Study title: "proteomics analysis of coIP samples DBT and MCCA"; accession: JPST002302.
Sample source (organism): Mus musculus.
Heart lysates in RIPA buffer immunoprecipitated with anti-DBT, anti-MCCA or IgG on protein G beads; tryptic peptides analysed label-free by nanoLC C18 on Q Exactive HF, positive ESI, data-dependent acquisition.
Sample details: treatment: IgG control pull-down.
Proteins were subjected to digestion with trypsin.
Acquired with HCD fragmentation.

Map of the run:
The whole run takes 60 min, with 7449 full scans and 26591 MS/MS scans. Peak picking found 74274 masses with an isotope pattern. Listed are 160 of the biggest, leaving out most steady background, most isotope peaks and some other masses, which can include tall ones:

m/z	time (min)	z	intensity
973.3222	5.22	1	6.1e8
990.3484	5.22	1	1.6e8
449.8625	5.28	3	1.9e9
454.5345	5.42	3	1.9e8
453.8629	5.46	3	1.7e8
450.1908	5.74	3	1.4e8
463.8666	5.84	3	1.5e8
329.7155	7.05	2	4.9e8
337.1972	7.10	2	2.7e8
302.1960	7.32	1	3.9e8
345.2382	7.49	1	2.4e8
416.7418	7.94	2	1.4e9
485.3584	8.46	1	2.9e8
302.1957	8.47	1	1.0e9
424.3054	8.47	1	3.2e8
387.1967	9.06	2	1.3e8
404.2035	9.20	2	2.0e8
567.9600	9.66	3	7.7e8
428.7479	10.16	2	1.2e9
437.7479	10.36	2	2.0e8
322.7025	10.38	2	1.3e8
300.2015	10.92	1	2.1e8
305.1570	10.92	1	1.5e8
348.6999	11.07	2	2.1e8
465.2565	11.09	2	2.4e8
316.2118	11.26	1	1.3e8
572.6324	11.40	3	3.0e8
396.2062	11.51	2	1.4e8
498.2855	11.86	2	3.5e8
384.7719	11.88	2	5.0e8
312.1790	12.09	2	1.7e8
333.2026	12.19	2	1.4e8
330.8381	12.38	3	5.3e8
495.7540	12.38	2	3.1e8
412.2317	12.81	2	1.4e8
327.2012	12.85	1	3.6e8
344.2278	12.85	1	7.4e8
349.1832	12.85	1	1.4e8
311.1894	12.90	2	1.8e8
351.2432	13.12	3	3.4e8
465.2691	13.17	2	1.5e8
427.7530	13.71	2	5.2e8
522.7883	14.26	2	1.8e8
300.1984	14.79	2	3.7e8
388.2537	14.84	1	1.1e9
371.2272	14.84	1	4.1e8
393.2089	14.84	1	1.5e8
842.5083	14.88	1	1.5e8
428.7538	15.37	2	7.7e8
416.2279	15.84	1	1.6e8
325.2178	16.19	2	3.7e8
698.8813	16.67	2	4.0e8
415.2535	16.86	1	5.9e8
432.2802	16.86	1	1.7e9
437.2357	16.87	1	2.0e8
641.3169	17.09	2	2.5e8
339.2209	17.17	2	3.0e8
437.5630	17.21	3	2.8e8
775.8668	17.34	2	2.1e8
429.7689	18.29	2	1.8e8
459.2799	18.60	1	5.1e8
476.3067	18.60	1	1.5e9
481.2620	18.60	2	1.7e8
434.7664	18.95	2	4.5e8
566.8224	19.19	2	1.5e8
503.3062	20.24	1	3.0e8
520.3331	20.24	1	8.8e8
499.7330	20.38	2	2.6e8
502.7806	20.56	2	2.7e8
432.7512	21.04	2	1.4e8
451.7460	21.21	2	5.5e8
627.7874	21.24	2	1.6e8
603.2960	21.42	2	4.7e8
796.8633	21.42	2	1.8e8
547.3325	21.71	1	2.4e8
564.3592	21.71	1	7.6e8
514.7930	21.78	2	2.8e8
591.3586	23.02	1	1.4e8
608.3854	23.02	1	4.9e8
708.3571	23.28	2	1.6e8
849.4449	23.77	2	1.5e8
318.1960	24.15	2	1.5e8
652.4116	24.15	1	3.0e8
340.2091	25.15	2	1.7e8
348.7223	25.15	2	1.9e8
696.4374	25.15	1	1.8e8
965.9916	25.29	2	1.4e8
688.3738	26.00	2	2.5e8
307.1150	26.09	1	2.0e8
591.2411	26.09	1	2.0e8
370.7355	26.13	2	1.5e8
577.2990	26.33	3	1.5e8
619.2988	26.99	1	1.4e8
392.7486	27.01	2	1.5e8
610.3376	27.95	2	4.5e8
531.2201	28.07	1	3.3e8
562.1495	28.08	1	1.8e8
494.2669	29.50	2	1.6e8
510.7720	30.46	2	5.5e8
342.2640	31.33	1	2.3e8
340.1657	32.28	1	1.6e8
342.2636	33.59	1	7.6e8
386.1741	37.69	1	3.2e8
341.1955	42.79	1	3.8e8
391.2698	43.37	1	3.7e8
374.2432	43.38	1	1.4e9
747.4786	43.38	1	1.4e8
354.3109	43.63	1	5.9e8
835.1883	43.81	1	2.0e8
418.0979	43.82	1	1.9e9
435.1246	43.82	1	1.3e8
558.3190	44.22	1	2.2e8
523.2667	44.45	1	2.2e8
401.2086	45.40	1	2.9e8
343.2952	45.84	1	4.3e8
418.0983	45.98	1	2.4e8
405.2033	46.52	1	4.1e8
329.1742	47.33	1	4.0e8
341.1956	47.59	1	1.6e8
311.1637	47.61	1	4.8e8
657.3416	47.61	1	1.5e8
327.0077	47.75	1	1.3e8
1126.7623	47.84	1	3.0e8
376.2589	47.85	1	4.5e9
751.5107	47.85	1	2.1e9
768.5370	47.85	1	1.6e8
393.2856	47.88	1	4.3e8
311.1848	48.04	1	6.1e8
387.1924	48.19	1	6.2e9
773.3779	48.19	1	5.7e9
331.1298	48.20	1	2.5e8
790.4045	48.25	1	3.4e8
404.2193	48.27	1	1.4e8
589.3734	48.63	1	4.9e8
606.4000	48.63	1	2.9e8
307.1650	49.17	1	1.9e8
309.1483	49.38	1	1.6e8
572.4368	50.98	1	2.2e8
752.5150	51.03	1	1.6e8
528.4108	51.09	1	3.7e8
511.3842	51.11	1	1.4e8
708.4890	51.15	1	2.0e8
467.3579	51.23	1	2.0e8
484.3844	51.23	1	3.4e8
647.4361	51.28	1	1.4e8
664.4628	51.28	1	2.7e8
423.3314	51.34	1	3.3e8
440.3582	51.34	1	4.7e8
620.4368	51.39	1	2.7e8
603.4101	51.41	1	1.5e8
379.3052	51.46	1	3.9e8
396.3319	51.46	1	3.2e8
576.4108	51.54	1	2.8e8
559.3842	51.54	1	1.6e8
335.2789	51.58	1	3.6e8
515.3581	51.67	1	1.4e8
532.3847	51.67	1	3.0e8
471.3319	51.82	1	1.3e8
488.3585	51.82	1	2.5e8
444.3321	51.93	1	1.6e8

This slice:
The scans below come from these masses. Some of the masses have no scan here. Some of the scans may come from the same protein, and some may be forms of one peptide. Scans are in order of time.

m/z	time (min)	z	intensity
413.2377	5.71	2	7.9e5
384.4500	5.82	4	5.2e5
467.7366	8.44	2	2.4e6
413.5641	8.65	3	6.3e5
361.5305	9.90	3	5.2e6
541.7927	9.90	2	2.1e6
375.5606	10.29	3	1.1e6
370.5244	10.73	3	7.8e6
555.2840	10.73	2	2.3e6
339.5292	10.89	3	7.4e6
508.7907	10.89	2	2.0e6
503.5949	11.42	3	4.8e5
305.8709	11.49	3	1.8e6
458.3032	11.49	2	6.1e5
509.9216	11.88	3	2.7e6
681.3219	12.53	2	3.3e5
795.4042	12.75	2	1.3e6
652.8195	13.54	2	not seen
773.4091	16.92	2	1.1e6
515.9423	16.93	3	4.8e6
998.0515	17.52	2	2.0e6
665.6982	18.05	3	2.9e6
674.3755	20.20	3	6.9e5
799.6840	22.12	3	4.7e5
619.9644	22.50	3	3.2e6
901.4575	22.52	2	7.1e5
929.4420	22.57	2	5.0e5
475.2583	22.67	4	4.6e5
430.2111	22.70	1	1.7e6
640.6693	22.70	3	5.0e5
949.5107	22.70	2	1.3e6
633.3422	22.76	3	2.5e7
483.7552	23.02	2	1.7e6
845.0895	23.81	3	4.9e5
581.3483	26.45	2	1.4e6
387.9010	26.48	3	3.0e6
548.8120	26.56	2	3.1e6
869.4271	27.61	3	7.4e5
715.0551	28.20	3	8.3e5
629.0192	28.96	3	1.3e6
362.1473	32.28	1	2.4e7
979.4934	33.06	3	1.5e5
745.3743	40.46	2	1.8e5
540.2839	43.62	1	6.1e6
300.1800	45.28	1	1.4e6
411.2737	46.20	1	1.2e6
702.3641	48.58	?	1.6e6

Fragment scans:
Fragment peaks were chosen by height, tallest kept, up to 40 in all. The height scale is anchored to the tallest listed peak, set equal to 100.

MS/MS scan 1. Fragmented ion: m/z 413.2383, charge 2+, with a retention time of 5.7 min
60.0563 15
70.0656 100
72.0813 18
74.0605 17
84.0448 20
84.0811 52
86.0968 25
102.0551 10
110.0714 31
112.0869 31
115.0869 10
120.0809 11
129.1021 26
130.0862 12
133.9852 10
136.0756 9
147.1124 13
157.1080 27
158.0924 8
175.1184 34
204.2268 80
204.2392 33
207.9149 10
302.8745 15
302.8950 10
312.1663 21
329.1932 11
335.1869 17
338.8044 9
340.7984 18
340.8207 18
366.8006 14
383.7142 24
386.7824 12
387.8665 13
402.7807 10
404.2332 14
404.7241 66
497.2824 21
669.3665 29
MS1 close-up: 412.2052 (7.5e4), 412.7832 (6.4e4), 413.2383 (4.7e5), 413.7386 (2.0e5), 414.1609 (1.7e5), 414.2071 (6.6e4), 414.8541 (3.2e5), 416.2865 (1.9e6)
Interpreted peaks: 175.1184 (y1+), 669.3665 (y7+), 335.1869 (y7++), 329.1932 (b3+), 497.2824 (b5+), 157.1080 (y1-H2O+), 158.0924 (y1-NH3+), 312.1663 (b3-NH3+), 404.2332 (prec-H2O++), 404.7241 (prec-NH3++), 70.0656 (Imm-P), 74.0605 (Imm-T), 112.0869 (Imm-R-NH3)
Call: RTAPAGPR
Confidence: 55%
Alternatives: none close
Source protein: Alpha-N-acetylgalactosaminide alpha-2,6-sialyltransferase 5 (St6galnac5, Q9QYJ1), if the peptide is right

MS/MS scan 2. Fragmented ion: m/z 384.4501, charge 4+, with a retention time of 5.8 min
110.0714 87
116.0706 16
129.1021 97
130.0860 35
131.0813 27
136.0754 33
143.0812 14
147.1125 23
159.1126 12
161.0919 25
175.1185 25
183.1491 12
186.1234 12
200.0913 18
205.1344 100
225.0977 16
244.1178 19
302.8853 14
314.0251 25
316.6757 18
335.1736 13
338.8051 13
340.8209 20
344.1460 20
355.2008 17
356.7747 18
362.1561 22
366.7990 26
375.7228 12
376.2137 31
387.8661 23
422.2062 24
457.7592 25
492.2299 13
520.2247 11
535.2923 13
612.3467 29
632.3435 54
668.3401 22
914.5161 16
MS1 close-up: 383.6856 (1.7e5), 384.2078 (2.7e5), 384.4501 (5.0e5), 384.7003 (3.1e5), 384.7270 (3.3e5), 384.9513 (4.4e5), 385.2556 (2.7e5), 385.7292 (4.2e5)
Interpreted peaks: 147.1125 (y1+), 335.1736 (y3+), 422.2062 (y4+), 535.2923 (y5+), 632.3435 (y6+), 316.6757 (y6++), 914.5161 (y9+), 457.7592 (y9++), 129.1021 (y1-H2O+), 130.0860 (y1-NH3+), 161.0919 (a2+), 344.1460 (SHH-H2O internal), 362.1561 (SHH internal), 110.0714 (Imm-H)
Call: TSASHHPGKPLSGMK
Confidence: 90%
Alternatives: none close
Source protein: Ubiquinone biosynthesis O-methyltransferase, mitochondrial (Coq3, Q8BMS4)

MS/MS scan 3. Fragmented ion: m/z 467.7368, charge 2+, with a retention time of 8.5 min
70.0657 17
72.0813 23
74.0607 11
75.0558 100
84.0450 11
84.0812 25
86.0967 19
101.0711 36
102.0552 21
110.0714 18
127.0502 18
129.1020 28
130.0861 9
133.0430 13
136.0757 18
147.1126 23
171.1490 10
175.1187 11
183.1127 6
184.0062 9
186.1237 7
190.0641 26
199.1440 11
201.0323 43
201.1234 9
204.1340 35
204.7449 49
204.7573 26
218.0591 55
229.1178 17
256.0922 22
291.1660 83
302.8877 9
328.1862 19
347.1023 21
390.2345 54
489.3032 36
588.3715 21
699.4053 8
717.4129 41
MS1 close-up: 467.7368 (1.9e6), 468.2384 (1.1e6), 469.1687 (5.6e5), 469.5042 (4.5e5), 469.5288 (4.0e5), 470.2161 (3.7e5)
Interpreted peaks: 147.1126 (y1+), 204.1340 (y2+), 291.1660 (y3+), 390.2345 (y4+), 489.3032 (y5+), 588.3715 (y6+), 717.4129 (y7+), 218.0591 (b2+), 347.1023 (b3+), 129.1020 (y1-H2O+), 130.0861 (y1-NH3+), 186.1237 (y2-H2O+), 699.4053 (y7-H2O+), 190.0641 (a2+), 171.1490 (VV-CO internal), 199.1440 (VV internal), 201.1234 (EV-CO internal), 229.1178 (EV internal), 328.1862 (EVV internal), 72.0813 (Imm-V), 84.0450 (Imm-E-H2O), 84.0812 (Imm-K-NH3), 102.0552 (Imm-E), 133.0430 (Imm-C(cam))
Call: GC(cam)EVVVSGK
Confidence: 99%
Alternatives: none close
Source protein: Small ribosomal subunit protein uS3 (Rps3, P62908)

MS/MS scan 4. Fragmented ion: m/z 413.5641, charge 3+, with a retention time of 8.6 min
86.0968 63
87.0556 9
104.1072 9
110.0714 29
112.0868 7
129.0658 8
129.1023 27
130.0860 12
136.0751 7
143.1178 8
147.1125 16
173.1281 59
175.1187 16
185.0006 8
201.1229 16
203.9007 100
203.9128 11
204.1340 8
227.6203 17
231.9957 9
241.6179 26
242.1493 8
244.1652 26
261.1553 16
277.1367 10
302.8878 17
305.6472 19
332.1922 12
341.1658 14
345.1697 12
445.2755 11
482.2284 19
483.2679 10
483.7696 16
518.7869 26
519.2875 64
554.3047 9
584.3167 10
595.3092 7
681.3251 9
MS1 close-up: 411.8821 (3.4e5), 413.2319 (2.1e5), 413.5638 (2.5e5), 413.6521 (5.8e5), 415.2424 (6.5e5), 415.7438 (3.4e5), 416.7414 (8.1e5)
Interpreted peaks: 147.1125 (y1+), 204.1340 (y2+), 261.1553 (y3+), 332.1922 (y4+), 445.2755 (y5+), 345.1697 (b3+), 482.2284 (b4+), 241.6179 (b4++), 277.1367 (b5++), 305.6472 (b6++), 681.3251 (b7+), 341.1658 (b7++), 129.1023 (y1-H2O+), 130.0860 (y1-NH3+), 242.1493 (GAI internal), 86.0968 (Imm-L/I), 110.0714 (Imm-H), 112.0868 (Imm-R-NH3)
Call: RMGHAGAIIAGGK
Confidence: 99%
Alternatives: none close
Source protein: Succinate--CoA ligase [ADP/GDP-forming] subunit alpha, mitochondrial (Suclg1, Q9WUM5)

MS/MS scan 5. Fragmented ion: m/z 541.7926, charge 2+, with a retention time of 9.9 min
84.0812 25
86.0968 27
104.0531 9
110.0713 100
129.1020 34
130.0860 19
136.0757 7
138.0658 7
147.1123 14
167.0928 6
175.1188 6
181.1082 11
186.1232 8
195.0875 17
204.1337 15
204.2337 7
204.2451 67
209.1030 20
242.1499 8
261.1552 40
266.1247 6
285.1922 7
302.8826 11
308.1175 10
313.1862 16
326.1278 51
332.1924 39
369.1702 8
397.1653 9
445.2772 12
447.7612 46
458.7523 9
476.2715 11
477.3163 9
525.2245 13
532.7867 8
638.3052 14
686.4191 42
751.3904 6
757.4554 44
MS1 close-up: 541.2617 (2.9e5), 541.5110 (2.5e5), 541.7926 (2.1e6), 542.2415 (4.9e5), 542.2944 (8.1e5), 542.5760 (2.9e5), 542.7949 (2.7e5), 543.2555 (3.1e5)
Compared with scan 4, this peptide measures about 156.10 Da lighter. The peaks in common include that scan's y1+, y2+, y3+, y4+ and y5+. Moved by the same mass: scan 4's b4+ to 326.1278 (b3+ here), b7+ to 525.2245 (b6+ here).
Interpreted peaks: 147.1123 (y1+), 204.1337 (y2+), 261.1552 (y3+), 332.1924 (y4+), 445.2772 (y5+), 686.4191 (y8+), 757.4554 (y9+), 447.7612 (y10++), 476.2715 (y11++), 326.1278 (b3+), 397.1653 (b4+), 525.2245 (b6+), 638.3052 (b7+), 751.3904 (b8+), 129.1020 (y1-H2O+), 130.0860 (y1-NH3+), 186.1232 (y2-H2O+), 308.1175 (b3-H2O+), 369.1702 (a4+), 532.7867 (prec-H2O++), 167.0928 (GH-CO internal), 181.1082 (HA-CO internal), 195.0875 (GH internal), 209.1030 (HA internal), 242.1499 (GAI internal), 266.1247 (GHA internal), 313.1862 (AGAI internal), 84.0812 (Imm-K-NH3), 86.0968 (Imm-L/I), 104.0531 (Imm-M), 110.0713 (Imm-H)
Call: MGHAGAIIAGGK
Confidence: 99%
Alternatives: none close
Source protein: Succinate--CoA ligase [ADP/GDP-forming] subunit alpha, mitochondrial (Suclg1, Q9WUM5)

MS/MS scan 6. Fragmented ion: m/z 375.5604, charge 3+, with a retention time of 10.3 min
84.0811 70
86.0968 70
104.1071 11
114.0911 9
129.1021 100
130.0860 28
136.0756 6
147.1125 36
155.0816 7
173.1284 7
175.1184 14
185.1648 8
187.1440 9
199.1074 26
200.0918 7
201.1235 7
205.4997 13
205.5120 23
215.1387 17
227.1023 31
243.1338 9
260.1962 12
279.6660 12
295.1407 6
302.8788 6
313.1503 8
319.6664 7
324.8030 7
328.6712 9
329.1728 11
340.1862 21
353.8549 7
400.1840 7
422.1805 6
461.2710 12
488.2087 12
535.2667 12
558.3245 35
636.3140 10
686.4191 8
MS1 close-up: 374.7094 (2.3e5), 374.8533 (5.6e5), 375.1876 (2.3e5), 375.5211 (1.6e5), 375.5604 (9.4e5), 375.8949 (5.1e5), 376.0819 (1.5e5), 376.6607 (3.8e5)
Interpreted peaks: 147.1125 (y1+), 461.2710 (y5+), 558.3245 (y6+), 279.6660 (y6++), 686.4191 (y7+), 227.1023 (b2+), 340.1862 (b3+), 129.1021 (y1-H2O+), 130.0860 (y1-NH3+), 199.1074 (a2+), 313.1503 (PGAS internal), 84.0811 (Imm-K-NH3), 86.0968 (Imm-L/I)
Call: PELVKPGASVK
Confidence: 99%
Alternatives: none close
Source protein: Ighg protein (Ighg, Q8R3H6) (or a close relative)

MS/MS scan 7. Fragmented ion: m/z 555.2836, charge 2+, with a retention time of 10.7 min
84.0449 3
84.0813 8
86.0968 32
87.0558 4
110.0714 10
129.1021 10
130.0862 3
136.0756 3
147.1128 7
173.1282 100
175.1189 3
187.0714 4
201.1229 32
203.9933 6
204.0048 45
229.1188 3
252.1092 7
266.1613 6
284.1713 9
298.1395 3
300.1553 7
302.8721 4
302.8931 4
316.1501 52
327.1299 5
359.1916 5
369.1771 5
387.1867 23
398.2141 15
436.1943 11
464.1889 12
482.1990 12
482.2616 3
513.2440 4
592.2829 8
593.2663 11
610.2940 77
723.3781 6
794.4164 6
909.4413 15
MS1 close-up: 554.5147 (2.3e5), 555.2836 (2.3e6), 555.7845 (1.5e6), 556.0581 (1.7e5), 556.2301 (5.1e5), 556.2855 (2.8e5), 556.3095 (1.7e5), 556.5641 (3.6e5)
Interpreted peaks: 147.1128 (y1+), 284.1713 (y2+), 398.2141 (y3+), 513.2440 (y4+), 610.2940 (y5+), 723.3781 (y6+), 794.4164 (y7+), 909.4413 (y8+), 201.1229 (b2+), 316.1501 (b3+), 387.1867 (b4+), 129.1021 (y1-H2O+), 130.0862 (y1-NH3+), 266.1613 (y2-H2O+), 592.2829 (y5-H2O+), 593.2663 (y5-NH3+), 298.1395 (b3-H2O+), 369.1771 (b4-H2O+), 482.2616 (b5-H2O+), 173.1282 (a2+), 359.1916 (a4+), 187.0714 (DA internal), 229.1188 (LD internal), 252.1092 (NH internal), 300.1553 (LDA internal), 327.1299 (PDN internal), 464.1889 (PDNH internal), 84.0813 (Imm-K-NH3), 86.0968 (Imm-L/I), 87.0558 (Imm-N), 110.0714 (Imm-H)
Call: SLDAIPDNHK
Confidence: 99%
Alternatives: none close
Source protein: F-actin-capping protein subunit beta (Capzb, P47757)

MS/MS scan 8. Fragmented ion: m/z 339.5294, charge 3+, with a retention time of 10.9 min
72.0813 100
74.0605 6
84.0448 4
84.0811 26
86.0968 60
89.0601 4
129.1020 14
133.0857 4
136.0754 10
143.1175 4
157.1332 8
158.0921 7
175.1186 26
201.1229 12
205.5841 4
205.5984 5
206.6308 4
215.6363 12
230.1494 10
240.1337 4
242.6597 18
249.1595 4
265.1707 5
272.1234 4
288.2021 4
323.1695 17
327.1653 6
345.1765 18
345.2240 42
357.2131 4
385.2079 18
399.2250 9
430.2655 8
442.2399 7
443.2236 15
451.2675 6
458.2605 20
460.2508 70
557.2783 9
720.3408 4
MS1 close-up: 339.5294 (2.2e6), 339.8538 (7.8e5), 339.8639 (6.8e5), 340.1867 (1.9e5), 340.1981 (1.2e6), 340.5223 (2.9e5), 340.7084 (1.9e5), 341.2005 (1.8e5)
Interpreted peaks: 175.1186 (y1+), 288.2021 (y2+), 345.2240 (y3+), 460.2508 (y4+), 230.1494 (b2+), 345.1765 (b3+), 458.2605 (b4+), 158.0921 (y1-NH3+), 442.2399 (y4-H2O+), 443.2236 (y4-NH3+), 327.1653 (b3-H2O+), 74.0605 (a1+), 430.2655 (a4+), 272.1234 (VN(deam)G internal), 357.2131 (KDI internal), 385.2079 (IVN(deam)G internal), 72.0813 (Imm-V), 84.0811 (Imm-K-NH3), 86.0968 (Imm-L/I)
Call: TKDIVN(deam)GLR
Confidence: 99%
Alternatives: none close
Source protein: F-actin-capping protein subunit beta (Capzb, P47757)

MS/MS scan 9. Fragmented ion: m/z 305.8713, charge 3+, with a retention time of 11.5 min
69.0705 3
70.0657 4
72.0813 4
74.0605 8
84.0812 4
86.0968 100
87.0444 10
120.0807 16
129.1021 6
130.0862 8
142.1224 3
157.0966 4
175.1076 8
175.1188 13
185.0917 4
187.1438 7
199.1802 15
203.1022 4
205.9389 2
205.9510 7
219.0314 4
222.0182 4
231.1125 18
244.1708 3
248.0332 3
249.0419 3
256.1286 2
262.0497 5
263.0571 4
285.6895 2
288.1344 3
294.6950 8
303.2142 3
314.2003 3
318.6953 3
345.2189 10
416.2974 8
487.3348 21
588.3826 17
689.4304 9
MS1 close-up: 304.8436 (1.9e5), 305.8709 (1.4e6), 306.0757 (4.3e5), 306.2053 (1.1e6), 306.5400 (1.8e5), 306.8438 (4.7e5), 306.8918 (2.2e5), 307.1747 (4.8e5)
Interpreted peaks: 175.1188 (y1+), 303.2142 (y2+), 416.2974 (y3+), 487.3348 (y4+), 244.1708 (y4++), 588.3826 (y5+), 294.6950 (y5++), 689.4304 (y6+), 345.2189 (y6++), 285.6895 (y5-H2O++), 199.1802 (a2+), 175.1076 (TT-CO internal), 185.0917 (TT-H2O internal), 203.1022 (TT internal), 74.0605 (Imm-T), 84.0812 (Imm-K-NH3), 86.0968 (Imm-L/I)
Call: LITTALKR
Confidence: 99%
Alternatives: none close
Source protein: Dehydrogenase/reductase SDR family member 4 (Dhrs4, Q99LB2)

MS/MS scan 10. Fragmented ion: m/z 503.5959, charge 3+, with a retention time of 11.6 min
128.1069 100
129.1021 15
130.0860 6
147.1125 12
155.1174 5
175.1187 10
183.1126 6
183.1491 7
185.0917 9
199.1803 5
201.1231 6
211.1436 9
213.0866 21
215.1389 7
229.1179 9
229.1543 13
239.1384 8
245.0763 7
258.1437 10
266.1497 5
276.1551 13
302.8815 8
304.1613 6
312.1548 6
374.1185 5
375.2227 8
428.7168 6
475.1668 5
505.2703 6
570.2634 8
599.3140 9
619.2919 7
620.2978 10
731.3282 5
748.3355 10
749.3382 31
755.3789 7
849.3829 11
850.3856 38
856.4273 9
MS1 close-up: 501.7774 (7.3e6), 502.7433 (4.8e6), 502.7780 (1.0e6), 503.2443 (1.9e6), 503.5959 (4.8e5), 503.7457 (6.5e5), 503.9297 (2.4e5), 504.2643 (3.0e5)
Interpreted peaks: 175.1187 (y1+), 304.1613 (y2+), 570.2634 (y4+), 755.3789 (y6+), 856.4273 (y7+), 428.7168 (y7++), 599.3140 (y10++), 213.0866 (b2+), 312.1548 (b3+), 185.0917 (a2+)
Call: (+26)-EGVVEITGKHEER
Confidence: 85%
Alternatives: none close
Source protein: Heat shock protein beta-1 (Hspb1, P14602)

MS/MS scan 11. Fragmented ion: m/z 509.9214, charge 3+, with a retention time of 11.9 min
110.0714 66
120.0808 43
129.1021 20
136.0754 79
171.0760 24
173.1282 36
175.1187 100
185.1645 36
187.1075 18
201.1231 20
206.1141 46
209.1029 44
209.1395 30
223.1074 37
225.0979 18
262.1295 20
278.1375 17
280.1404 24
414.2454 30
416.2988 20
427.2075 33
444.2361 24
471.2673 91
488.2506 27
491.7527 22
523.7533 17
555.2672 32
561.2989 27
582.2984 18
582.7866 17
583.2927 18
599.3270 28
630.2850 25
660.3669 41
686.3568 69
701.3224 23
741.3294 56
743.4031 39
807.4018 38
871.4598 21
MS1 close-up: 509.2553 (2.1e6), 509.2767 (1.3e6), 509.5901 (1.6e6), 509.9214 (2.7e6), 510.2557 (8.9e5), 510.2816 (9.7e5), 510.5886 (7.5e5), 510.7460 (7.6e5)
Interpreted peaks: 175.1187 (y1+), 416.2988 (y3+), 660.3669 (y5+), 807.4018 (y6+), 582.7866 (y9++), 201.1231 (b2+), 743.4031 (y6-CH4SO+), 871.4598 (y7-CH4SO+), 523.7533 (y8-NH3++), 173.1282 (a2+), 136.0754 (Imm-Y), 583.2927 (y9++ isotope)
Call: LSYTQQM(ox)EDLKR
Confidence: 99%
Alternatives: none close
Source protein: Myosin-6 (Myh6, Q02566)

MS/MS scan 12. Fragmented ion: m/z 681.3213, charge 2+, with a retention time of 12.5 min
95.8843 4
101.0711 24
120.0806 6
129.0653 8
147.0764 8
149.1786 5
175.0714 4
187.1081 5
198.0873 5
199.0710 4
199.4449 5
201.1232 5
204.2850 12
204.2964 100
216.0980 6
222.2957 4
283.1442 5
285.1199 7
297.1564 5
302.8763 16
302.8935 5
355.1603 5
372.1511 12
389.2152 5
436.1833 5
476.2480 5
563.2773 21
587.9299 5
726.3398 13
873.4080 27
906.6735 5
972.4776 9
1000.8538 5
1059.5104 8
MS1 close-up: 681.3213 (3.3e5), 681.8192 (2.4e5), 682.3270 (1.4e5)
Interpreted peaks: 389.2152 (y3+), 476.2480 (y4+), 563.2773 (y5+), 726.3398 (y6+), 873.4080 (y7+), 972.4776 (y8+), 1059.5104 (y9+), 175.0714 (b2+), 355.1603 (y6-NH3++), 285.1199 (b3-H2O+), 372.1511 (b4-H2O+), 147.0764 (a2+), 101.0711 (Imm-Q), 120.0806 (Imm-F)
Call: SSQSVFYSSNQK
Confidence: 75%
Alternatives: none close

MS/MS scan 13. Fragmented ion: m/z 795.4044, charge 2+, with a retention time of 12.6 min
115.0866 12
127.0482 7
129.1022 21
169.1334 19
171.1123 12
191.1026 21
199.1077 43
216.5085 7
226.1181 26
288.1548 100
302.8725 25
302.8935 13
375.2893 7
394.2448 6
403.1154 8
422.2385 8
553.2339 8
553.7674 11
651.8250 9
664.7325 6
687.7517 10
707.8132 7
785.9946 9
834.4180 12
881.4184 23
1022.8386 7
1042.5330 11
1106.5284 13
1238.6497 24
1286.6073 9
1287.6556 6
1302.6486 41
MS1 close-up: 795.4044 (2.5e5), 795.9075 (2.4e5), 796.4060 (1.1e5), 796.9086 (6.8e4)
Interpreted peaks: 191.1026 (y2+), 288.1548 (y3+), 881.4184 (b9+), 1106.5284 (b11+), 553.7674 (b11++), 1302.6486 (b13+), 651.8250 (b13++), 226.1181 (b3-NH3+), 1042.5330 (b11-CH4SO+), 1238.6497 (b13-CH4SO+), 171.1123 (PT-CO internal), 199.1077 (PT internal), 422.2385 (PQPV internal)
Call: GGKPEPPAM(ox)PQPVPTA
Confidence: 30%
Alternatives: none close
Source protein: Small ribosomal subunit protein uS3 (Rps3, P62908), if the peptide is right

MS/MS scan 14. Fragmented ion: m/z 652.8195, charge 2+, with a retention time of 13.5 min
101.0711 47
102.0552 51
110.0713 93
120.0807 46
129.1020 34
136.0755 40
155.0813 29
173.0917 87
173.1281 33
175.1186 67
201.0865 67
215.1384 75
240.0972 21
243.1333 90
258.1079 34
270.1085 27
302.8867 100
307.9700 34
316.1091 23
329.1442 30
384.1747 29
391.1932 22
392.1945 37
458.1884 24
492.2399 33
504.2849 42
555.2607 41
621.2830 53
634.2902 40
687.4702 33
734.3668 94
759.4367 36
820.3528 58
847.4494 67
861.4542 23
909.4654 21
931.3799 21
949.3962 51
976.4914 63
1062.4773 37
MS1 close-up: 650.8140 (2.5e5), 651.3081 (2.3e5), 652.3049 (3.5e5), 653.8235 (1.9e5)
Interpreted peaks: 175.1186 (y1+), 391.1932 (y3+), 492.2399 (y4+), 621.2830 (y5+), 734.3668 (y6+), 847.4494 (y7+), 976.4914 (y8+), 201.0865 (b2+), 329.1442 (b3+), 458.1884 (b4+), 173.0917 (a2+), 101.0711 (Imm-Q), 102.0552 (Imm-E)
Call: AEQELIETSER
Confidence: 99%
Alternatives: none close
Source protein: Myosin-6 (Myh6, Q02566) (or a close relative)

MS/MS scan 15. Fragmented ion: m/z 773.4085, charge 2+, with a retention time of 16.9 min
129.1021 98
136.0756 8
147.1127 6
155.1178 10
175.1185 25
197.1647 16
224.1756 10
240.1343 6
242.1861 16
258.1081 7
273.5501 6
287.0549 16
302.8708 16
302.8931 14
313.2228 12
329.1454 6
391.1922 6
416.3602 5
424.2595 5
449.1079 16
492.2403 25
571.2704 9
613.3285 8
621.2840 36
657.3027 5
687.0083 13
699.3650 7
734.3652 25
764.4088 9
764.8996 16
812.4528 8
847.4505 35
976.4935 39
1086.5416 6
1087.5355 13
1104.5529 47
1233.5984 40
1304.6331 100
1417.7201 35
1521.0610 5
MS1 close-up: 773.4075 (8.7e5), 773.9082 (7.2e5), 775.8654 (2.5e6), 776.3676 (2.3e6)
Relative to scan 14, the neutral mass is about 241.18 Da heavier. Recurring here: that scan's y1+, y3+, y4+, y5+, y6+, y7+ and y8+. Shifted by that mass: scan 14's b4+ to 699.3650 (b6+ here).
Interpreted peaks: 175.1185 (y1+), 391.1922 (y3+), 492.2403 (y4+), 621.2840 (y5+), 734.3652 (y6+), 847.4505 (y7+), 976.4935 (y8+), 1104.5529 (y9+), 1233.5984 (y10+), 1304.6331 (y11+), 1417.7201 (y12+), 242.1861 (b2+), 313.2228 (b3+), 699.3650 (b6+), 812.4528 (b7+), 1086.5416 (y9-H2O+), 1087.5355 (y9-NH3+), 224.1756 (b2-H2O+), 424.2595 (b4-H2O+), 764.4088 (prec-H2O++), 764.8996 (prec-NH3++), 258.1081 (EQ internal), 329.1454 (AEQ internal)
Call: KLAEQELIETSER
Confidence: 99%
Alternatives: none close
Source protein: Myosin-6 (Myh6, Q02566) (or a close relative)

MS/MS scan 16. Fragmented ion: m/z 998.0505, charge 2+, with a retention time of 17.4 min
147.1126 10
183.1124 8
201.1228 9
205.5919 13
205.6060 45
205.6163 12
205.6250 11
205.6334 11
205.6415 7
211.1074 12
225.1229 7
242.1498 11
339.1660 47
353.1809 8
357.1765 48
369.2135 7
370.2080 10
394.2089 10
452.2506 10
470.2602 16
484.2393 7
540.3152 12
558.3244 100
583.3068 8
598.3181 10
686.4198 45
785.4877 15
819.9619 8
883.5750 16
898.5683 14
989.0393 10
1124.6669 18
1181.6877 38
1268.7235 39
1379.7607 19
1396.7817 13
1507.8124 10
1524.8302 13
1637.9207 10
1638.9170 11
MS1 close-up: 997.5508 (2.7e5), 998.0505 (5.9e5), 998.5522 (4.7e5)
Interpreted peaks: 147.1126 (y1+), 558.3244 (y6+), 686.4198 (y7+), 785.4877 (y8+), 898.5683 (y9+), 1124.6669 (y11+), 1181.6877 (y12+), 1268.7235 (y13+), 1396.7817 (y14+), 1524.8302 (y15+), 1637.9207 (y16+), 357.1765 (b3+), 470.2602 (b4+), 598.3181 (b5+), 540.3152 (y6-H2O+), 1379.7607 (y14-NH3+), 1507.8124 (y15-NH3+), 211.1074 (b2-H2O+), 339.1660 (b3-H2O+), 452.2506 (b4-H2O+), 201.1228 (a2+), 989.0393 (prec-NH3++), 242.1498 (QL internal), 370.2080 (QLQ internal), 1638.9170 (y16+ isotope)
Call: EVQLQQSGPELVKPGASVK picked at isotope +1
Confidence: 90%
Alternatives: none close
Source protein: Ig heavy chain V region AC38 205.12 (P06330) (or a close relative)

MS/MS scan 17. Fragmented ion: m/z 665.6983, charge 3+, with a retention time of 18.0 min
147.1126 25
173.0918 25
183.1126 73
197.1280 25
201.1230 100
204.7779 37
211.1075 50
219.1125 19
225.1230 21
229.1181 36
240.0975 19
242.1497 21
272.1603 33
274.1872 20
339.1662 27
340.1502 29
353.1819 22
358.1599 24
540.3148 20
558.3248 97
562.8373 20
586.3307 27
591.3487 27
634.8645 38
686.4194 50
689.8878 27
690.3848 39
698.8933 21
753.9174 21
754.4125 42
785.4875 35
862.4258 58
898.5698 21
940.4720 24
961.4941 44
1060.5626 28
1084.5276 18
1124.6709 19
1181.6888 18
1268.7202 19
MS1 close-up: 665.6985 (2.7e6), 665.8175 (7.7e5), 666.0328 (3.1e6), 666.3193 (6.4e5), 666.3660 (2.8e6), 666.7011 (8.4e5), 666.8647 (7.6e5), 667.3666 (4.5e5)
Compared with scan 6, the neutral mass is about 870.41 Da heavier. Recurring here: that scan's y1+, y6+ and y7+.
Interpreted peaks: 147.1126 (y1+), 558.3248 (y6+), 686.4194 (y7+), 785.4875 (y8+), 898.5698 (y9+), 1124.6709 (y11+), 562.8373 (y11++), 1181.6888 (y12+), 591.3487 (y12++), 1268.7202 (y13+), 634.8645 (y13++), 229.1181 (b2+), 540.3148 (y6-H2O+), 690.3848 (y14-H2O++), 754.4125 (y15-H2O++), 211.1075 (b2-H2O+), 339.1662 (b3-H2O+), 340.1502 (b3-NH3+), 201.1230 (a2+), 242.1497 (QL internal)
Call: EVQLQESGPELVKPGASVK
Confidence: 98%
Alternatives: none close
Source protein: a variant or close relative of Ighg protein (Ighg, Q8R3H6)

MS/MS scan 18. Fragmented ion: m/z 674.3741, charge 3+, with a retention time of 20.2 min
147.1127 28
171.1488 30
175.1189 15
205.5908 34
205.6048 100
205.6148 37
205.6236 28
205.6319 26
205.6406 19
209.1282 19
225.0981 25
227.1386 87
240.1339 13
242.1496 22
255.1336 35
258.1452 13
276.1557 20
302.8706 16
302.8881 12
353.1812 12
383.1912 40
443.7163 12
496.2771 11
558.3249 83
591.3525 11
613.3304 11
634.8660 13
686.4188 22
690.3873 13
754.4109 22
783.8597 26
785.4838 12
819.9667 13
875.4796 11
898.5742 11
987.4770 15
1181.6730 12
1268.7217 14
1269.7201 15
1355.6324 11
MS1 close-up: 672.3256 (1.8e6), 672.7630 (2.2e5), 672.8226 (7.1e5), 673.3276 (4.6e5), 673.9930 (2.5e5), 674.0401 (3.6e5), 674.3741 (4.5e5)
Against scan 17, this peptide measures about 26.03 Da heavier. Shared peaks include scan 17's y1+, y6+, y7+, y8+, y9+, y12++, y13+ and y13++.
Interpreted peaks: 147.1127 (y1+), 558.3249 (y6+), 686.4188 (y7+), 785.4838 (y8+), 898.5742 (y9+), 591.3525 (y12++), 1268.7217 (y13+), 634.8660 (y13++), 819.9667 (y16++), 255.1336 (b2+), 383.1912 (b3+), 496.2771 (b4+), 690.3873 (y14-H2O++), 754.4109 (y15-H2O++), 875.4796 (y17-NH3++), 227.1386 (a2+), 240.1339 (ASV-H2O internal), 242.1496 (QL internal), 258.1452 (ASV internal), 1269.7201 (y13+ isotope)
Call: (+26)-EVQLQESGPELVKPGASVK
Confidence: 90%
Alternatives: none close
Source protein: a variant or close relative of Ighg protein (Ighg, Q8R3H6)

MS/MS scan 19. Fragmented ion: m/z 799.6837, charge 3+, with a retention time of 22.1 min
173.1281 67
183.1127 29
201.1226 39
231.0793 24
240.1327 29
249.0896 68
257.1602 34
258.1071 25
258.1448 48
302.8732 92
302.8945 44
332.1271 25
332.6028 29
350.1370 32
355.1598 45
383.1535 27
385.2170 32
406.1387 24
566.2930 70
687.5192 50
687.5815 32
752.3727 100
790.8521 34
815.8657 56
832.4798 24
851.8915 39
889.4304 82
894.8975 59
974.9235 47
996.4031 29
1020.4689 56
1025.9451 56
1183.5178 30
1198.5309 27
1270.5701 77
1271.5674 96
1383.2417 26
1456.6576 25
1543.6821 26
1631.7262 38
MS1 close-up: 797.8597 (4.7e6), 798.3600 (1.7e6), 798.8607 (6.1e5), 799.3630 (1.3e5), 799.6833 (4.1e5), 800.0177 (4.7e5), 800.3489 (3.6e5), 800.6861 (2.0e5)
Interpreted peaks: 566.2930 (y4+), 752.3727 (y5+), 889.4304 (y6+), 1020.4689 (y7+), 1183.5178 (y8+), 1270.5701 (y9+), 1456.6576 (y11+), 1543.6821 (y12+), 815.8657 (y13++), 894.8975 (y15++), 974.9235 (y16++), 201.1226 (b2+), 257.1602 (y2-H2O+), 258.1448 (y2-NH3+), 385.2170 (y3-H2O+), 183.1127 (b2-H2O+), 173.1281 (a2+), 231.0793 (TM(ox)-H2O internal), 249.0896 (TM(ox) internal), 332.1271 (TM(ox)T-H2O internal), 350.1370 (TM(ox)T internal), 406.1387 (C(cam)SAS internal), 1271.5674 (y9+ isotope)
Call: VTM(ox)TC(cam)SASSSVSYMHWYQQK
Confidence: 99%
Alternatives: none close
Source protein: Anti-VIPase light chain variable region (Q8K1F0)

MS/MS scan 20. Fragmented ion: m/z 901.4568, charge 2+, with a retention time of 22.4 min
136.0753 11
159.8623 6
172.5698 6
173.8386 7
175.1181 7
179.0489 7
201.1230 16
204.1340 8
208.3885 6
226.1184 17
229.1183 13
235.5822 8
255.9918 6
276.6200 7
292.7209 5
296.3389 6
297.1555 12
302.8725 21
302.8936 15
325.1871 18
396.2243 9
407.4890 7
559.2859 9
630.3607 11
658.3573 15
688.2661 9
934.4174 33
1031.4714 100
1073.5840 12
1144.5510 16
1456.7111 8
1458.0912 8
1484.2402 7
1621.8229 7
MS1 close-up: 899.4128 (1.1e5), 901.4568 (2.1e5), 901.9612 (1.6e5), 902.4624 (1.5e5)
Interpreted peaks: 934.4174 (y8+), 1031.4714 (y9+), 1144.5510 (y10+), 297.1555 (b3+), 396.2243 (b4+), 559.2859 (b5+), 658.3573 (b6+), 630.3607 (a6+), 226.1184 (PQ internal), 325.1871 (PQV internal), 136.0753 (Imm-Y)
Call: APQVYVLPP(ox)PAEEM(ox)TK
Confidence: 20%
Alternatives: APQVYVLPPP(ox)AEEM(ox)TK, probability 20%
Source protein: Ig-like domain-containing protein (Q9D8L4), if the peptide is right

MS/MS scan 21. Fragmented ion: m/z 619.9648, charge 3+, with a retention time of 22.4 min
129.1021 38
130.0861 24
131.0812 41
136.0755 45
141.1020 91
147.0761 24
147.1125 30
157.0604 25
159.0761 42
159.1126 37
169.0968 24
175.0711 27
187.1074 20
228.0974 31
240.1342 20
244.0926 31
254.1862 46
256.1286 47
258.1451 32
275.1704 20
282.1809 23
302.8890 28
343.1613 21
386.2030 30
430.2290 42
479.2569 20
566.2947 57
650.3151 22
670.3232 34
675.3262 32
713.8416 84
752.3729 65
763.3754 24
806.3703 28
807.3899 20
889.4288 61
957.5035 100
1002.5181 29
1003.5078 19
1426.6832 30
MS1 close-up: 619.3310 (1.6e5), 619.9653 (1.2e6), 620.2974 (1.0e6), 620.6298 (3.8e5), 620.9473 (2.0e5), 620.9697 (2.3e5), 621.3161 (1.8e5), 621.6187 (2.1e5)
Interpreted peaks: 147.1125 (y1+), 275.1704 (y2+), 566.2947 (y4+), 752.3729 (y5+), 889.4288 (y6+), 1002.5181 (y7+), 670.3232 (y10++), 1426.6832 (y11+), 713.8416 (y11++), 763.3754 (y12++), 159.0761 (b2+), 129.1021 (y1-H2O+), 130.0861 (y1-NH3+), 258.1451 (y2-NH3+), 386.2030 (y3-NH3+), 228.0974 (b3-H2O+), 131.0812 (a2+), 147.0761 (SS-CO internal), 157.0604 (SS-H2O internal), 159.1126 (SV-CO internal), 169.0968 (SV-H2O internal), 175.0711 (SS internal), 187.1074 (SV internal), 136.0755 (Imm-Y)
Call: ASSSVSSSYLHWYQQK
Confidence: 99%
Alternatives: none close
Source protein: Anti-VIPase light chain variable region (Q8K1F1)

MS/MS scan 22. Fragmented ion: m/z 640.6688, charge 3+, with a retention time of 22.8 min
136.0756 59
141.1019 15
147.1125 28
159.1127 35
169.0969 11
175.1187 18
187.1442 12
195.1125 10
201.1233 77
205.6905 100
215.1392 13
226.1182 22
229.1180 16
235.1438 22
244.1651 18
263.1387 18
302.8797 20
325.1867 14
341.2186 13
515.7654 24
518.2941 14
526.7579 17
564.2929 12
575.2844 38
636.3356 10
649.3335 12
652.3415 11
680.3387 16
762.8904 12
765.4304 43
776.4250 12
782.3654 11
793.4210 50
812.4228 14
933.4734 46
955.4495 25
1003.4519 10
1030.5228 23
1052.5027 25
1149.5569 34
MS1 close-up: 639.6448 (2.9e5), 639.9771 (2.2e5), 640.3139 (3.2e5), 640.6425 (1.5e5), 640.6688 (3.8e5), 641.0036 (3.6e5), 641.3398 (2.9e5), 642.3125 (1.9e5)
Interpreted peaks: 147.1125 (y1+), 636.3356 (y5+), 955.4495 (y8+), 1052.5027 (y9+), 526.7579 (y9++), 1149.5569 (y10+), 575.2844 (y10++), 762.8904 (y13++), 812.4228 (y14++), 169.0969 (b2+), 141.1019 (a2+), 325.1867 (PQV internal), 136.0756 (Imm-Y)
Call: APQVYVLPPPAEEMTKK plus a sodium ion in place of a proton (+21.982 Da), site not determined
Confidence: 90%
Alternatives: none close
Source protein: Ig-like domain-containing protein (Q9D8L4)

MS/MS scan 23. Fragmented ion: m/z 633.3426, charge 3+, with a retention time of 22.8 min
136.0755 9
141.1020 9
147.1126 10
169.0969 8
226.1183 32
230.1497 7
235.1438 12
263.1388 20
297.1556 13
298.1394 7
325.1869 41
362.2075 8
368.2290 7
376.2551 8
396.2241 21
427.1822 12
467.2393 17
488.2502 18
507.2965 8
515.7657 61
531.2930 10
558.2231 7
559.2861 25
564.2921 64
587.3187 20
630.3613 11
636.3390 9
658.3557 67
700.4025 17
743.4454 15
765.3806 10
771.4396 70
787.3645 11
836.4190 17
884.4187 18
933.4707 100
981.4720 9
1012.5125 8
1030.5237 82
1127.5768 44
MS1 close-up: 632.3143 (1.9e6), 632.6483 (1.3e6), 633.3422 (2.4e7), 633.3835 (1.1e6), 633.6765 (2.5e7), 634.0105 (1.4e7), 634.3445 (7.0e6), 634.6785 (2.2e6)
Relative to scan 22, the neutral mass is about 21.98 Da lighter. The peaks in common include that scan's b2+, y1+ and y5+. Moved by the same mass, divided by the ion's charge: scan 22's y8+ to 933.4707, y9+ to 1030.5237, y9++ to 515.7657, y10+ to 1127.5768, y10++ to 564.2921.
Interpreted peaks: 147.1126 (y1+), 376.2551 (y3+), 507.2965 (y4+), 636.3390 (y5+), 765.3806 (y6+), 836.4190 (y7+), 933.4707 (y8+), 467.2393 (y8++), 1030.5237 (y9+), 515.7657 (y9++), 1127.5768 (y10+), 564.2921 (y10++), 169.0969 (b2+), 297.1556 (b3+), 396.2241 (b4+), 559.2861 (b5+), 658.3557 (b6+), 771.4396 (b7+), 1012.5125 (y9-H2O+), 141.1020 (a2+), 368.2290 (a4+), 531.2930 (a5+), 630.3613 (a6+), 743.4454 (a7+), 226.1183 (PQ internal), 230.1497 (TK internal), 235.1438 (VY-CO internal), 263.1388 (VY internal), 298.1394 (PAE internal), 325.1869 (PQV internal), 362.2075 (VYV internal), 427.1822 (PAEE internal), 488.2502 (PQVY internal), 558.2231 (PAEEM internal), 587.3187 (PQVYV internal), 700.4025 (PQVYVL internal), 136.0755 (Imm-Y)
Call: APQVYVLPPPAEEMTKK
Confidence: 99%
Alternatives: none close
Source protein: Ig-like domain-containing protein (Q9D8L4)

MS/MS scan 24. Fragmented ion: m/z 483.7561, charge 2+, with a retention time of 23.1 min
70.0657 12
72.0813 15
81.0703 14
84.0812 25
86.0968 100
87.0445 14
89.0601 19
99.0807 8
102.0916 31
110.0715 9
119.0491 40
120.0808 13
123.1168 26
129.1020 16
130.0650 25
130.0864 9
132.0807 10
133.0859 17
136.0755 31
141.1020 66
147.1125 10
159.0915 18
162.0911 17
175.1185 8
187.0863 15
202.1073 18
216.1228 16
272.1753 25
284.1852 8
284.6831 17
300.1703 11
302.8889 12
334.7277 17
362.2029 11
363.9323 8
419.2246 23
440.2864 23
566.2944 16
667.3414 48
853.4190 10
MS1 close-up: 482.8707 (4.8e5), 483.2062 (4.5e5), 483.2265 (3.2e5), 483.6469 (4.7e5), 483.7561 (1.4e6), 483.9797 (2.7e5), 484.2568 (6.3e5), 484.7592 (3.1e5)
Interpreted peaks: 147.1125 (y1+), 362.2029 (y4+), 419.2246 (y5+), 566.2944 (y6+), 667.3414 (y7+), 853.4190 (y8+), 300.1703 (b2+), 129.1020 (y1-H2O+), 130.0864 (y1-NH3+), 272.1753 (a2+), 84.0812 (Imm-K-NH3), 86.0968 (Imm-L/I), 120.0808 (Imm-F), 159.0915 (Imm-W)
Call: LWTFGGGTK
Confidence: 99%
Alternatives: none close
Source protein: IgG light chain variable domain (A0A1X9HIL1)

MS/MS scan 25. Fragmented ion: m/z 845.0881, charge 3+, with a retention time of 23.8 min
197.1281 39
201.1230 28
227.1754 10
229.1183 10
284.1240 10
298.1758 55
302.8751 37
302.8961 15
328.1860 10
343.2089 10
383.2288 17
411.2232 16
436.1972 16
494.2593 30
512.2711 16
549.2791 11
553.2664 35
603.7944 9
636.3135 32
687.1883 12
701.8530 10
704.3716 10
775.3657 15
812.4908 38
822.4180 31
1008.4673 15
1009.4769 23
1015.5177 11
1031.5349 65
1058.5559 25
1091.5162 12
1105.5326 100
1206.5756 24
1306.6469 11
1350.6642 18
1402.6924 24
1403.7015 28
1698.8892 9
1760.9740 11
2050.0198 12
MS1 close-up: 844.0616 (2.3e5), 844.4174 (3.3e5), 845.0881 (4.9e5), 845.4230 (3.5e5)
Interpreted peaks: 436.1972 (y3+), 549.2791 (y4+), 636.3135 (y5+), 822.4180 (y7+), 1008.4673 (y9+), 1105.5326 (y10+), 553.2664 (y10++), 1206.5756 (y11+), 603.7944 (y11++), 229.1183 (b2+), 328.1860 (b3+), 201.1230 (a2+), 284.1240 (PGE internal), 298.1758 (VTP internal)
Call: DIVMTQTAPSALVTPGESVSISC(cam)R(me)
Confidence: 40%
Alternatives: none close
Source protein: Ig kappa chain V-II region 7S34.1 (P01630), if the peptide is right

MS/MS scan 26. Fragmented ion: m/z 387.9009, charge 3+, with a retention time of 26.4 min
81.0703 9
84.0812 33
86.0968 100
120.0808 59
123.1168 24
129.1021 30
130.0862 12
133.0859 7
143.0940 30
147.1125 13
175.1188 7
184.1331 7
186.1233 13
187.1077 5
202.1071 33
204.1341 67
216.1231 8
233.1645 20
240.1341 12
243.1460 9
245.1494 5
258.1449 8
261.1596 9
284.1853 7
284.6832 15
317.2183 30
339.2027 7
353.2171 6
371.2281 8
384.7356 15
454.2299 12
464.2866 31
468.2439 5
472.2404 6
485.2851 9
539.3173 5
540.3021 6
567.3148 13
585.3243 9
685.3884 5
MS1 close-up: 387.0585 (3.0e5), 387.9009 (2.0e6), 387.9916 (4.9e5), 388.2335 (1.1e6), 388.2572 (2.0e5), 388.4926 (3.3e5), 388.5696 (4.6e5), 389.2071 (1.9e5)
Interpreted peaks: 147.1125 (y1+), 204.1341 (y2+), 317.2183 (y3+), 464.2866 (y4+), 258.1449 (b2+), 472.2404 (b4+), 585.3243 (b5+), 129.1021 (y1-H2O+), 130.0862 (y1-NH3+), 186.1233 (y2-H2O+), 187.1077 (y2-NH3+), 240.1341 (b2-H2O+), 339.2027 (b3-H2O+), 454.2299 (b4-H2O+), 567.3148 (b5-H2O+), 233.1645 (LF-CO internal), 261.1596 (LF internal), 84.0812 (Imm-K-NH3), 86.0968 (Imm-L/I), 120.0808 (Imm-F)
Call: EKVDLLFLGK
Confidence: 99%
Alternatives: none close
Source protein: Electron transfer flavoprotein subunit beta (Etfb, Q9DCW4)

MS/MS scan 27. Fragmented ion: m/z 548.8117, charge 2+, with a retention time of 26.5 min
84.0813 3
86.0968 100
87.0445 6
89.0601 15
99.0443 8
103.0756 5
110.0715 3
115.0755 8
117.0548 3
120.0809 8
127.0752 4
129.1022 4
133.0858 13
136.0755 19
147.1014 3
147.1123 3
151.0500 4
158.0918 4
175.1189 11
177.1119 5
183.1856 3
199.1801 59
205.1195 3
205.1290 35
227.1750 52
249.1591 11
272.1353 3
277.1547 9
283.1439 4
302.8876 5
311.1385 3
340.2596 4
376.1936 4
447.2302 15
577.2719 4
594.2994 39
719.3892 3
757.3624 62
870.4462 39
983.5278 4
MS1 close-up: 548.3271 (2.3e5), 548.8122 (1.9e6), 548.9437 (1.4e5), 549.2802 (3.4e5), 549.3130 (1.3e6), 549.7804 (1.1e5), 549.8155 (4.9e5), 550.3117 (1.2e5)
Interpreted peaks: 175.1189 (y1+), 376.1936 (y3+), 447.2302 (y4+), 594.2994 (y5+), 757.3624 (y6+), 870.4462 (y7+), 983.5278 (y8+), 227.1750 (b2+), 340.2596 (b3+), 158.0918 (y1-NH3+), 272.1353 (y2-NH3+), 577.2719 (y5-NH3+), 199.1801 (a2+), 249.1591 (IY-CO internal), 277.1547 (IY internal), 283.1439 (YF-CO internal), 311.1385 (YF internal), 86.0968 (Imm-L/I), 120.0809 (Imm-F), 136.0755 (Imm-Y)
Call: LLIYFASNR
Confidence: 75%
Alternatives: none close

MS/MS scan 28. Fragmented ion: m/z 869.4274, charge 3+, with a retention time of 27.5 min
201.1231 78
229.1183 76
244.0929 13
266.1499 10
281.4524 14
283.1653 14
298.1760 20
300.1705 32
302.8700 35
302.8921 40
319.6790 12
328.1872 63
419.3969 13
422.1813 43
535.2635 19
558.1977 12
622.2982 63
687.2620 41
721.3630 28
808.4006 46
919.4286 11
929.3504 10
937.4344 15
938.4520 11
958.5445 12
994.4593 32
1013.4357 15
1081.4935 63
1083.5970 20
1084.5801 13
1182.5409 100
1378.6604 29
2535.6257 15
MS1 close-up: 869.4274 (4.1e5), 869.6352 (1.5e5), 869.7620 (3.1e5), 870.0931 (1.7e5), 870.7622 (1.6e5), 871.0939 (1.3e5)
Interpreted peaks: 422.1813 (y3+), 535.2635 (y4+), 622.2982 (y5+), 721.3630 (y6+), 808.4006 (y7+), 937.4344 (y8+), 994.4593 (y9+), 1081.4935 (y10+), 1182.5409 (y11+), 1378.6604 (y13+), 229.1183 (b2+), 328.1872 (b3+), 919.4286 (y8-H2O+), 201.1231 (a2+), 244.0929 (QD internal), 298.1760 (PVT internal)
Call: DIVITQDELSNPVTSGESVSISC(cam)R
Confidence: 99%
Alternatives: none close
Source protein: Ig kappa chain V-II region MOPC 167 (P01626) (or a close relative)

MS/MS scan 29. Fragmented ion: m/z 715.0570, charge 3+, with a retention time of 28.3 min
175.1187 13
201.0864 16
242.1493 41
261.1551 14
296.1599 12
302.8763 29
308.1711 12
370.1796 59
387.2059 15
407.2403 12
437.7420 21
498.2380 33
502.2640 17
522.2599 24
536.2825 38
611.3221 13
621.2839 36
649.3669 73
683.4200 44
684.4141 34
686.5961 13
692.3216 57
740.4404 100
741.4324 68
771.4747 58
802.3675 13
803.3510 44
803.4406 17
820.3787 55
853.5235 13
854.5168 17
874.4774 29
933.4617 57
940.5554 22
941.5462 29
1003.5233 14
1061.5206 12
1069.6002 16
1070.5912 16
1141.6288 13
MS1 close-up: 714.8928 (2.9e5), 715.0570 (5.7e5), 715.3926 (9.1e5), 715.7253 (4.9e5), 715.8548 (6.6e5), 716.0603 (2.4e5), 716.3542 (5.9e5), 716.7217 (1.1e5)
Interpreted peaks: 175.1187 (y1+), 683.4200 (y6+), 740.4404 (y7+), 853.5235 (y8+), 940.5554 (y9+), 1069.6002 (y10+), 308.1711 (b3+), 407.2403 (b4+), 536.2825 (b5+), 649.3669 (b6+), 803.4406 (b8+), 874.4774 (b9+), 437.7420 (b9++), 1003.5233 (b10+), 502.2640 (b10++)
Call: GIHVEIPGAQ(deam)AESLGPLQVAR
Confidence: 98%
Alternatives: none close
Source protein: Electron transfer flavoprotein subunit beta (Etfb, Q9DCW4)

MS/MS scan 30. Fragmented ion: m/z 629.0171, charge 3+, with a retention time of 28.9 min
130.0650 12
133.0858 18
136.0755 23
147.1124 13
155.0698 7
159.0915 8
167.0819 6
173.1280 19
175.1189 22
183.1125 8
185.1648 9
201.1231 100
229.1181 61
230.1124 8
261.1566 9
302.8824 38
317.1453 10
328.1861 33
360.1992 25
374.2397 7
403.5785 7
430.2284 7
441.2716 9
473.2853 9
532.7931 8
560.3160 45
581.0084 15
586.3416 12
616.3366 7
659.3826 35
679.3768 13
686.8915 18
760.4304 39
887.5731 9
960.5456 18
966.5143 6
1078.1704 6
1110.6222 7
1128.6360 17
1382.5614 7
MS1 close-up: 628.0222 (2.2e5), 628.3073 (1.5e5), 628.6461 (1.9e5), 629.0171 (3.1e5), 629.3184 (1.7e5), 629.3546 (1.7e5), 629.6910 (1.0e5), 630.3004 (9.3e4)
Interpreted peaks: 175.1189 (y1+), 360.1992 (y3+), 473.2853 (y4+), 560.3160 (y5+), 659.3826 (y6+), 760.4304 (y7+), 960.5456 (y9+), 1128.6360 (y11+), 229.1181 (b2+), 328.1861 (b3+), 441.2716 (b4+), 1110.6222 (y11-H2O+), 201.1231 (a2+), 230.1124 (TQ internal), 317.1453 (TQS internal), 430.2284 (LTQS internal)
Call: DIVLTQSPASLTVSLGQR
Confidence: 75%
Alternatives: none close

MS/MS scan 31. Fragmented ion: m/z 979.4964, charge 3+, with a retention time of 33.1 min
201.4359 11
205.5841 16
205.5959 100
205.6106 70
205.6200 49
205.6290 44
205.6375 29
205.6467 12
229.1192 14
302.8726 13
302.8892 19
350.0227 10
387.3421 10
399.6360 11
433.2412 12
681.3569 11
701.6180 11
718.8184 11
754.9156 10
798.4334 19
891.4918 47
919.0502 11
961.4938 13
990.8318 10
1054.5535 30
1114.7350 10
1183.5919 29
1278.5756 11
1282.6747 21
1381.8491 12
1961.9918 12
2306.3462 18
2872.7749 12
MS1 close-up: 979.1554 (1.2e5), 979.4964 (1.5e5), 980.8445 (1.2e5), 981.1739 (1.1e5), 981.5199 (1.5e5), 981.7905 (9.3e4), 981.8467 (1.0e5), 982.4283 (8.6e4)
Interpreted peaks: 433.2412 (y5+), 681.3569 (y7+), 891.4918 (y9+), 1054.5535 (y10+), 1183.5919 (y11+), 1282.6747 (y12+), 798.4334 (b8+), 961.4938 (b9+), 205.6200 (b4-H2O++)
Call: VKAEDVGVYYC(cam)QQLVEYPLTFGAGTK picked at isotope +1
Confidence: 90%
Alternatives: none close
Source protein: Ig kappa chain V-II region MOPC 167 (P01626)

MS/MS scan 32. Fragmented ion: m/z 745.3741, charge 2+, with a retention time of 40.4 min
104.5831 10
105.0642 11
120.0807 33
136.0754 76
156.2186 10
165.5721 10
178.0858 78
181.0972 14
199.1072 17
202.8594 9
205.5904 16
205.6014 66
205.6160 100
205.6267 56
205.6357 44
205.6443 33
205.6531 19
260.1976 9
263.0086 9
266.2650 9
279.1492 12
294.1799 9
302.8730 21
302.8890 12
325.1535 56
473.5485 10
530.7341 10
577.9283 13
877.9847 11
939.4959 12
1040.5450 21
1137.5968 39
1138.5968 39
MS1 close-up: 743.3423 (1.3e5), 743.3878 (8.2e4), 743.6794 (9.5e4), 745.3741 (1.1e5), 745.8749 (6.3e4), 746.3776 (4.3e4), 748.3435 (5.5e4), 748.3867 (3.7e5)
Interpreted peaks: none made
Call: no peptide assigned

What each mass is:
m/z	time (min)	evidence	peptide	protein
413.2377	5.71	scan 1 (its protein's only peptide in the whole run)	RTAPAGPR (uncertain)	St6galnac5, if the peptide is right (rests on one peptide)
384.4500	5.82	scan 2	TSASHHPGKPLSGMK	Coq3
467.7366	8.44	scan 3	GC(cam)EVVVSGK	Rps3
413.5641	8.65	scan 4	RMGHAGAIIAGGK	Suclg1
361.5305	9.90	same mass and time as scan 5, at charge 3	MGHAGAIIAGGK	Suclg1
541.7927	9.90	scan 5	MGHAGAIIAGGK	Suclg1
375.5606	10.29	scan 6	PELVKPGASVK	Ighg (or a close relative)
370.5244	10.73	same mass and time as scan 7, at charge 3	SLDAIPDNHK	Capzb
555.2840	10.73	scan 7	SLDAIPDNHK	Capzb
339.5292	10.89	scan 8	TKDIVN(deam)GLR	Capzb
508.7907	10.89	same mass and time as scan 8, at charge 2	TKDIVN(deam)GLR	Capzb
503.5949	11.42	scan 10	(+26)-EGVVEITGKHEER	Hspb1
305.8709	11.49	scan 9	LITTALKR	Dhrs4
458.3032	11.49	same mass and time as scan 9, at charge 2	LITTALKR	Dhrs4
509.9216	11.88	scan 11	LSYTQQM(ox)EDLKR	Myh6
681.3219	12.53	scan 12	SSQSVFYSSNQK (uncertain)	-
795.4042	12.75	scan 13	GGKPEPPAM(ox)PQPVPTA (only a guess)	Rps3, if the peptide is right
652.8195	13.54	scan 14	AEQELIETSER	Myh6 (or a close relative)
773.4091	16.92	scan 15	KLAEQELIETSER	Myh6 (or a close relative)
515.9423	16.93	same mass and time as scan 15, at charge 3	KLAEQELIETSER	Myh6 (or a close relative)
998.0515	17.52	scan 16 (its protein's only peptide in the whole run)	EVQLQQSGPELVKPGASVK picked at isotope +1	Ig heavy chain V region AC38 205.12 (P06330) (or a close relative) (rests on one peptide)
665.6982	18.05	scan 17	EVQLQESGPELVKPGASVK	a variant or close relative of Ighg
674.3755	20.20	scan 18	(+26)-EVQLQESGPELVKPGASVK	a variant or close relative of Ighg
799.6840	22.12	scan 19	VTM(ox)TC(cam)SASSSVSYMHWYQQK	Anti-VIPase light chain variable region (Q8K1F0)
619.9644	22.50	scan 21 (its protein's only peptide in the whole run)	ASSSVSSSYLHWYQQK	Anti-VIPase light chain variable region (Q8K1F1) (rests on one peptide)
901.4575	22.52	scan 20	APQVYVLPP(ox)PAEEM(ox)TK (only a guess)	Ig-like domain-containing protein (Q9D8L4), if the peptide is right
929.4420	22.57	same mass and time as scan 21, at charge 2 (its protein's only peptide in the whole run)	ASSSVSSSYLHWYQQK	Anti-VIPase light chain variable region (Q8K1F1) (rests on one peptide)
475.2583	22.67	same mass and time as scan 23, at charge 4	APQVYVLPPPAEEMTKK	Ig-like domain-containing protein (Q9D8L4)
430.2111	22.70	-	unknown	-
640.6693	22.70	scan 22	APQVYVLPPPAEEMTKK plus a sodium ion in place of a proton (+21.982 Da), site not determined	Ig-like domain-containing protein (Q9D8L4)
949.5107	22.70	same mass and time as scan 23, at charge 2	APQVYVLPPPAEEMTKK	Ig-like domain-containing protein (Q9D8L4)
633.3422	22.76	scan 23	APQVYVLPPPAEEMTKK	Ig-like domain-containing protein (Q9D8L4)
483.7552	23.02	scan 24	LWTFGGGTK	IgG light chain variable domain (A0A1X9HIL1)
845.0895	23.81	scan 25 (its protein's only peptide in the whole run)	DIVMTQTAPSALVTPGESVSISC(cam)R(me) (only a guess)	Ig kappa chain V-II region 7S34.1 (P01630), if the peptide is right (rests on one peptide)
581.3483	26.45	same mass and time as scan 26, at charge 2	EKVDLLFLGK	Etfb
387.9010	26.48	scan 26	EKVDLLFLGK	Etfb
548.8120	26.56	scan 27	LLIYFASNR (uncertain)	-
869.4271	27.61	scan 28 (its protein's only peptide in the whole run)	DIVITQDELSNPVTSGESVSISC(cam)R	Ig kappa chain V-II region MOPC 167 (P01626) (or a close relative) (rests on one peptide)
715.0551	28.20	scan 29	GIHVEIPGAQ(deam)AESLGPLQVAR	Etfb
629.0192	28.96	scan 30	DIVLTQSPASLTVSLGQR (uncertain)	-
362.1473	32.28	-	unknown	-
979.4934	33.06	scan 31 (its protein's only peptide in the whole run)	VKAEDVGVYYC(cam)QQLVEYPLTFGAGTK picked at isotope +1	Ig kappa chain V-II region MOPC 167 (P01626) (rests on one peptide)
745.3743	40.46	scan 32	unknown	-
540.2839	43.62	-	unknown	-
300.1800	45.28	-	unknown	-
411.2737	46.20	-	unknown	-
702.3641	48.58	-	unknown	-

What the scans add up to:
- Scans 4 and 5: 2 peptides of Succinate--CoA ligase [ADP/GDP-forming] subunit alpha, mitochondrial (Suclg1, Q9WUM5). These scans cover residues 296-308 of its 346 residues.
- Scans 6, 17 and 18: 2 peptides of Ighg protein (Ighg, Q8R3H6) or of its close relatives.
- Scans 7 and 8: 2 peptides of F-actin-capping protein subunit beta (Capzb, P47757). These scans cover residues 236-254 of its 277 residues.
- Scans 11, 14 and 15: 3 peptides of Myosin-6 (Myh6, Q02566). These scans cover residues 1308-1319 and 1702-1714 of its 1938 residues. 2 of the peptides could also come from a close relative.
- Scans 26 and 29: 2 peptides of Electron transfer flavoprotein subunit beta (Etfb, Q9DCW4). These scans cover residues 86-106 and 115-124 of its 255 residues.
- Scans 28 and 31: 2 peptides of Ig kappa chain V-II region MOPC 167 (P01626). These scans cover residues 1-24 and 83-108 of its 112 residues. 1 of the peptides could also come from a close relative.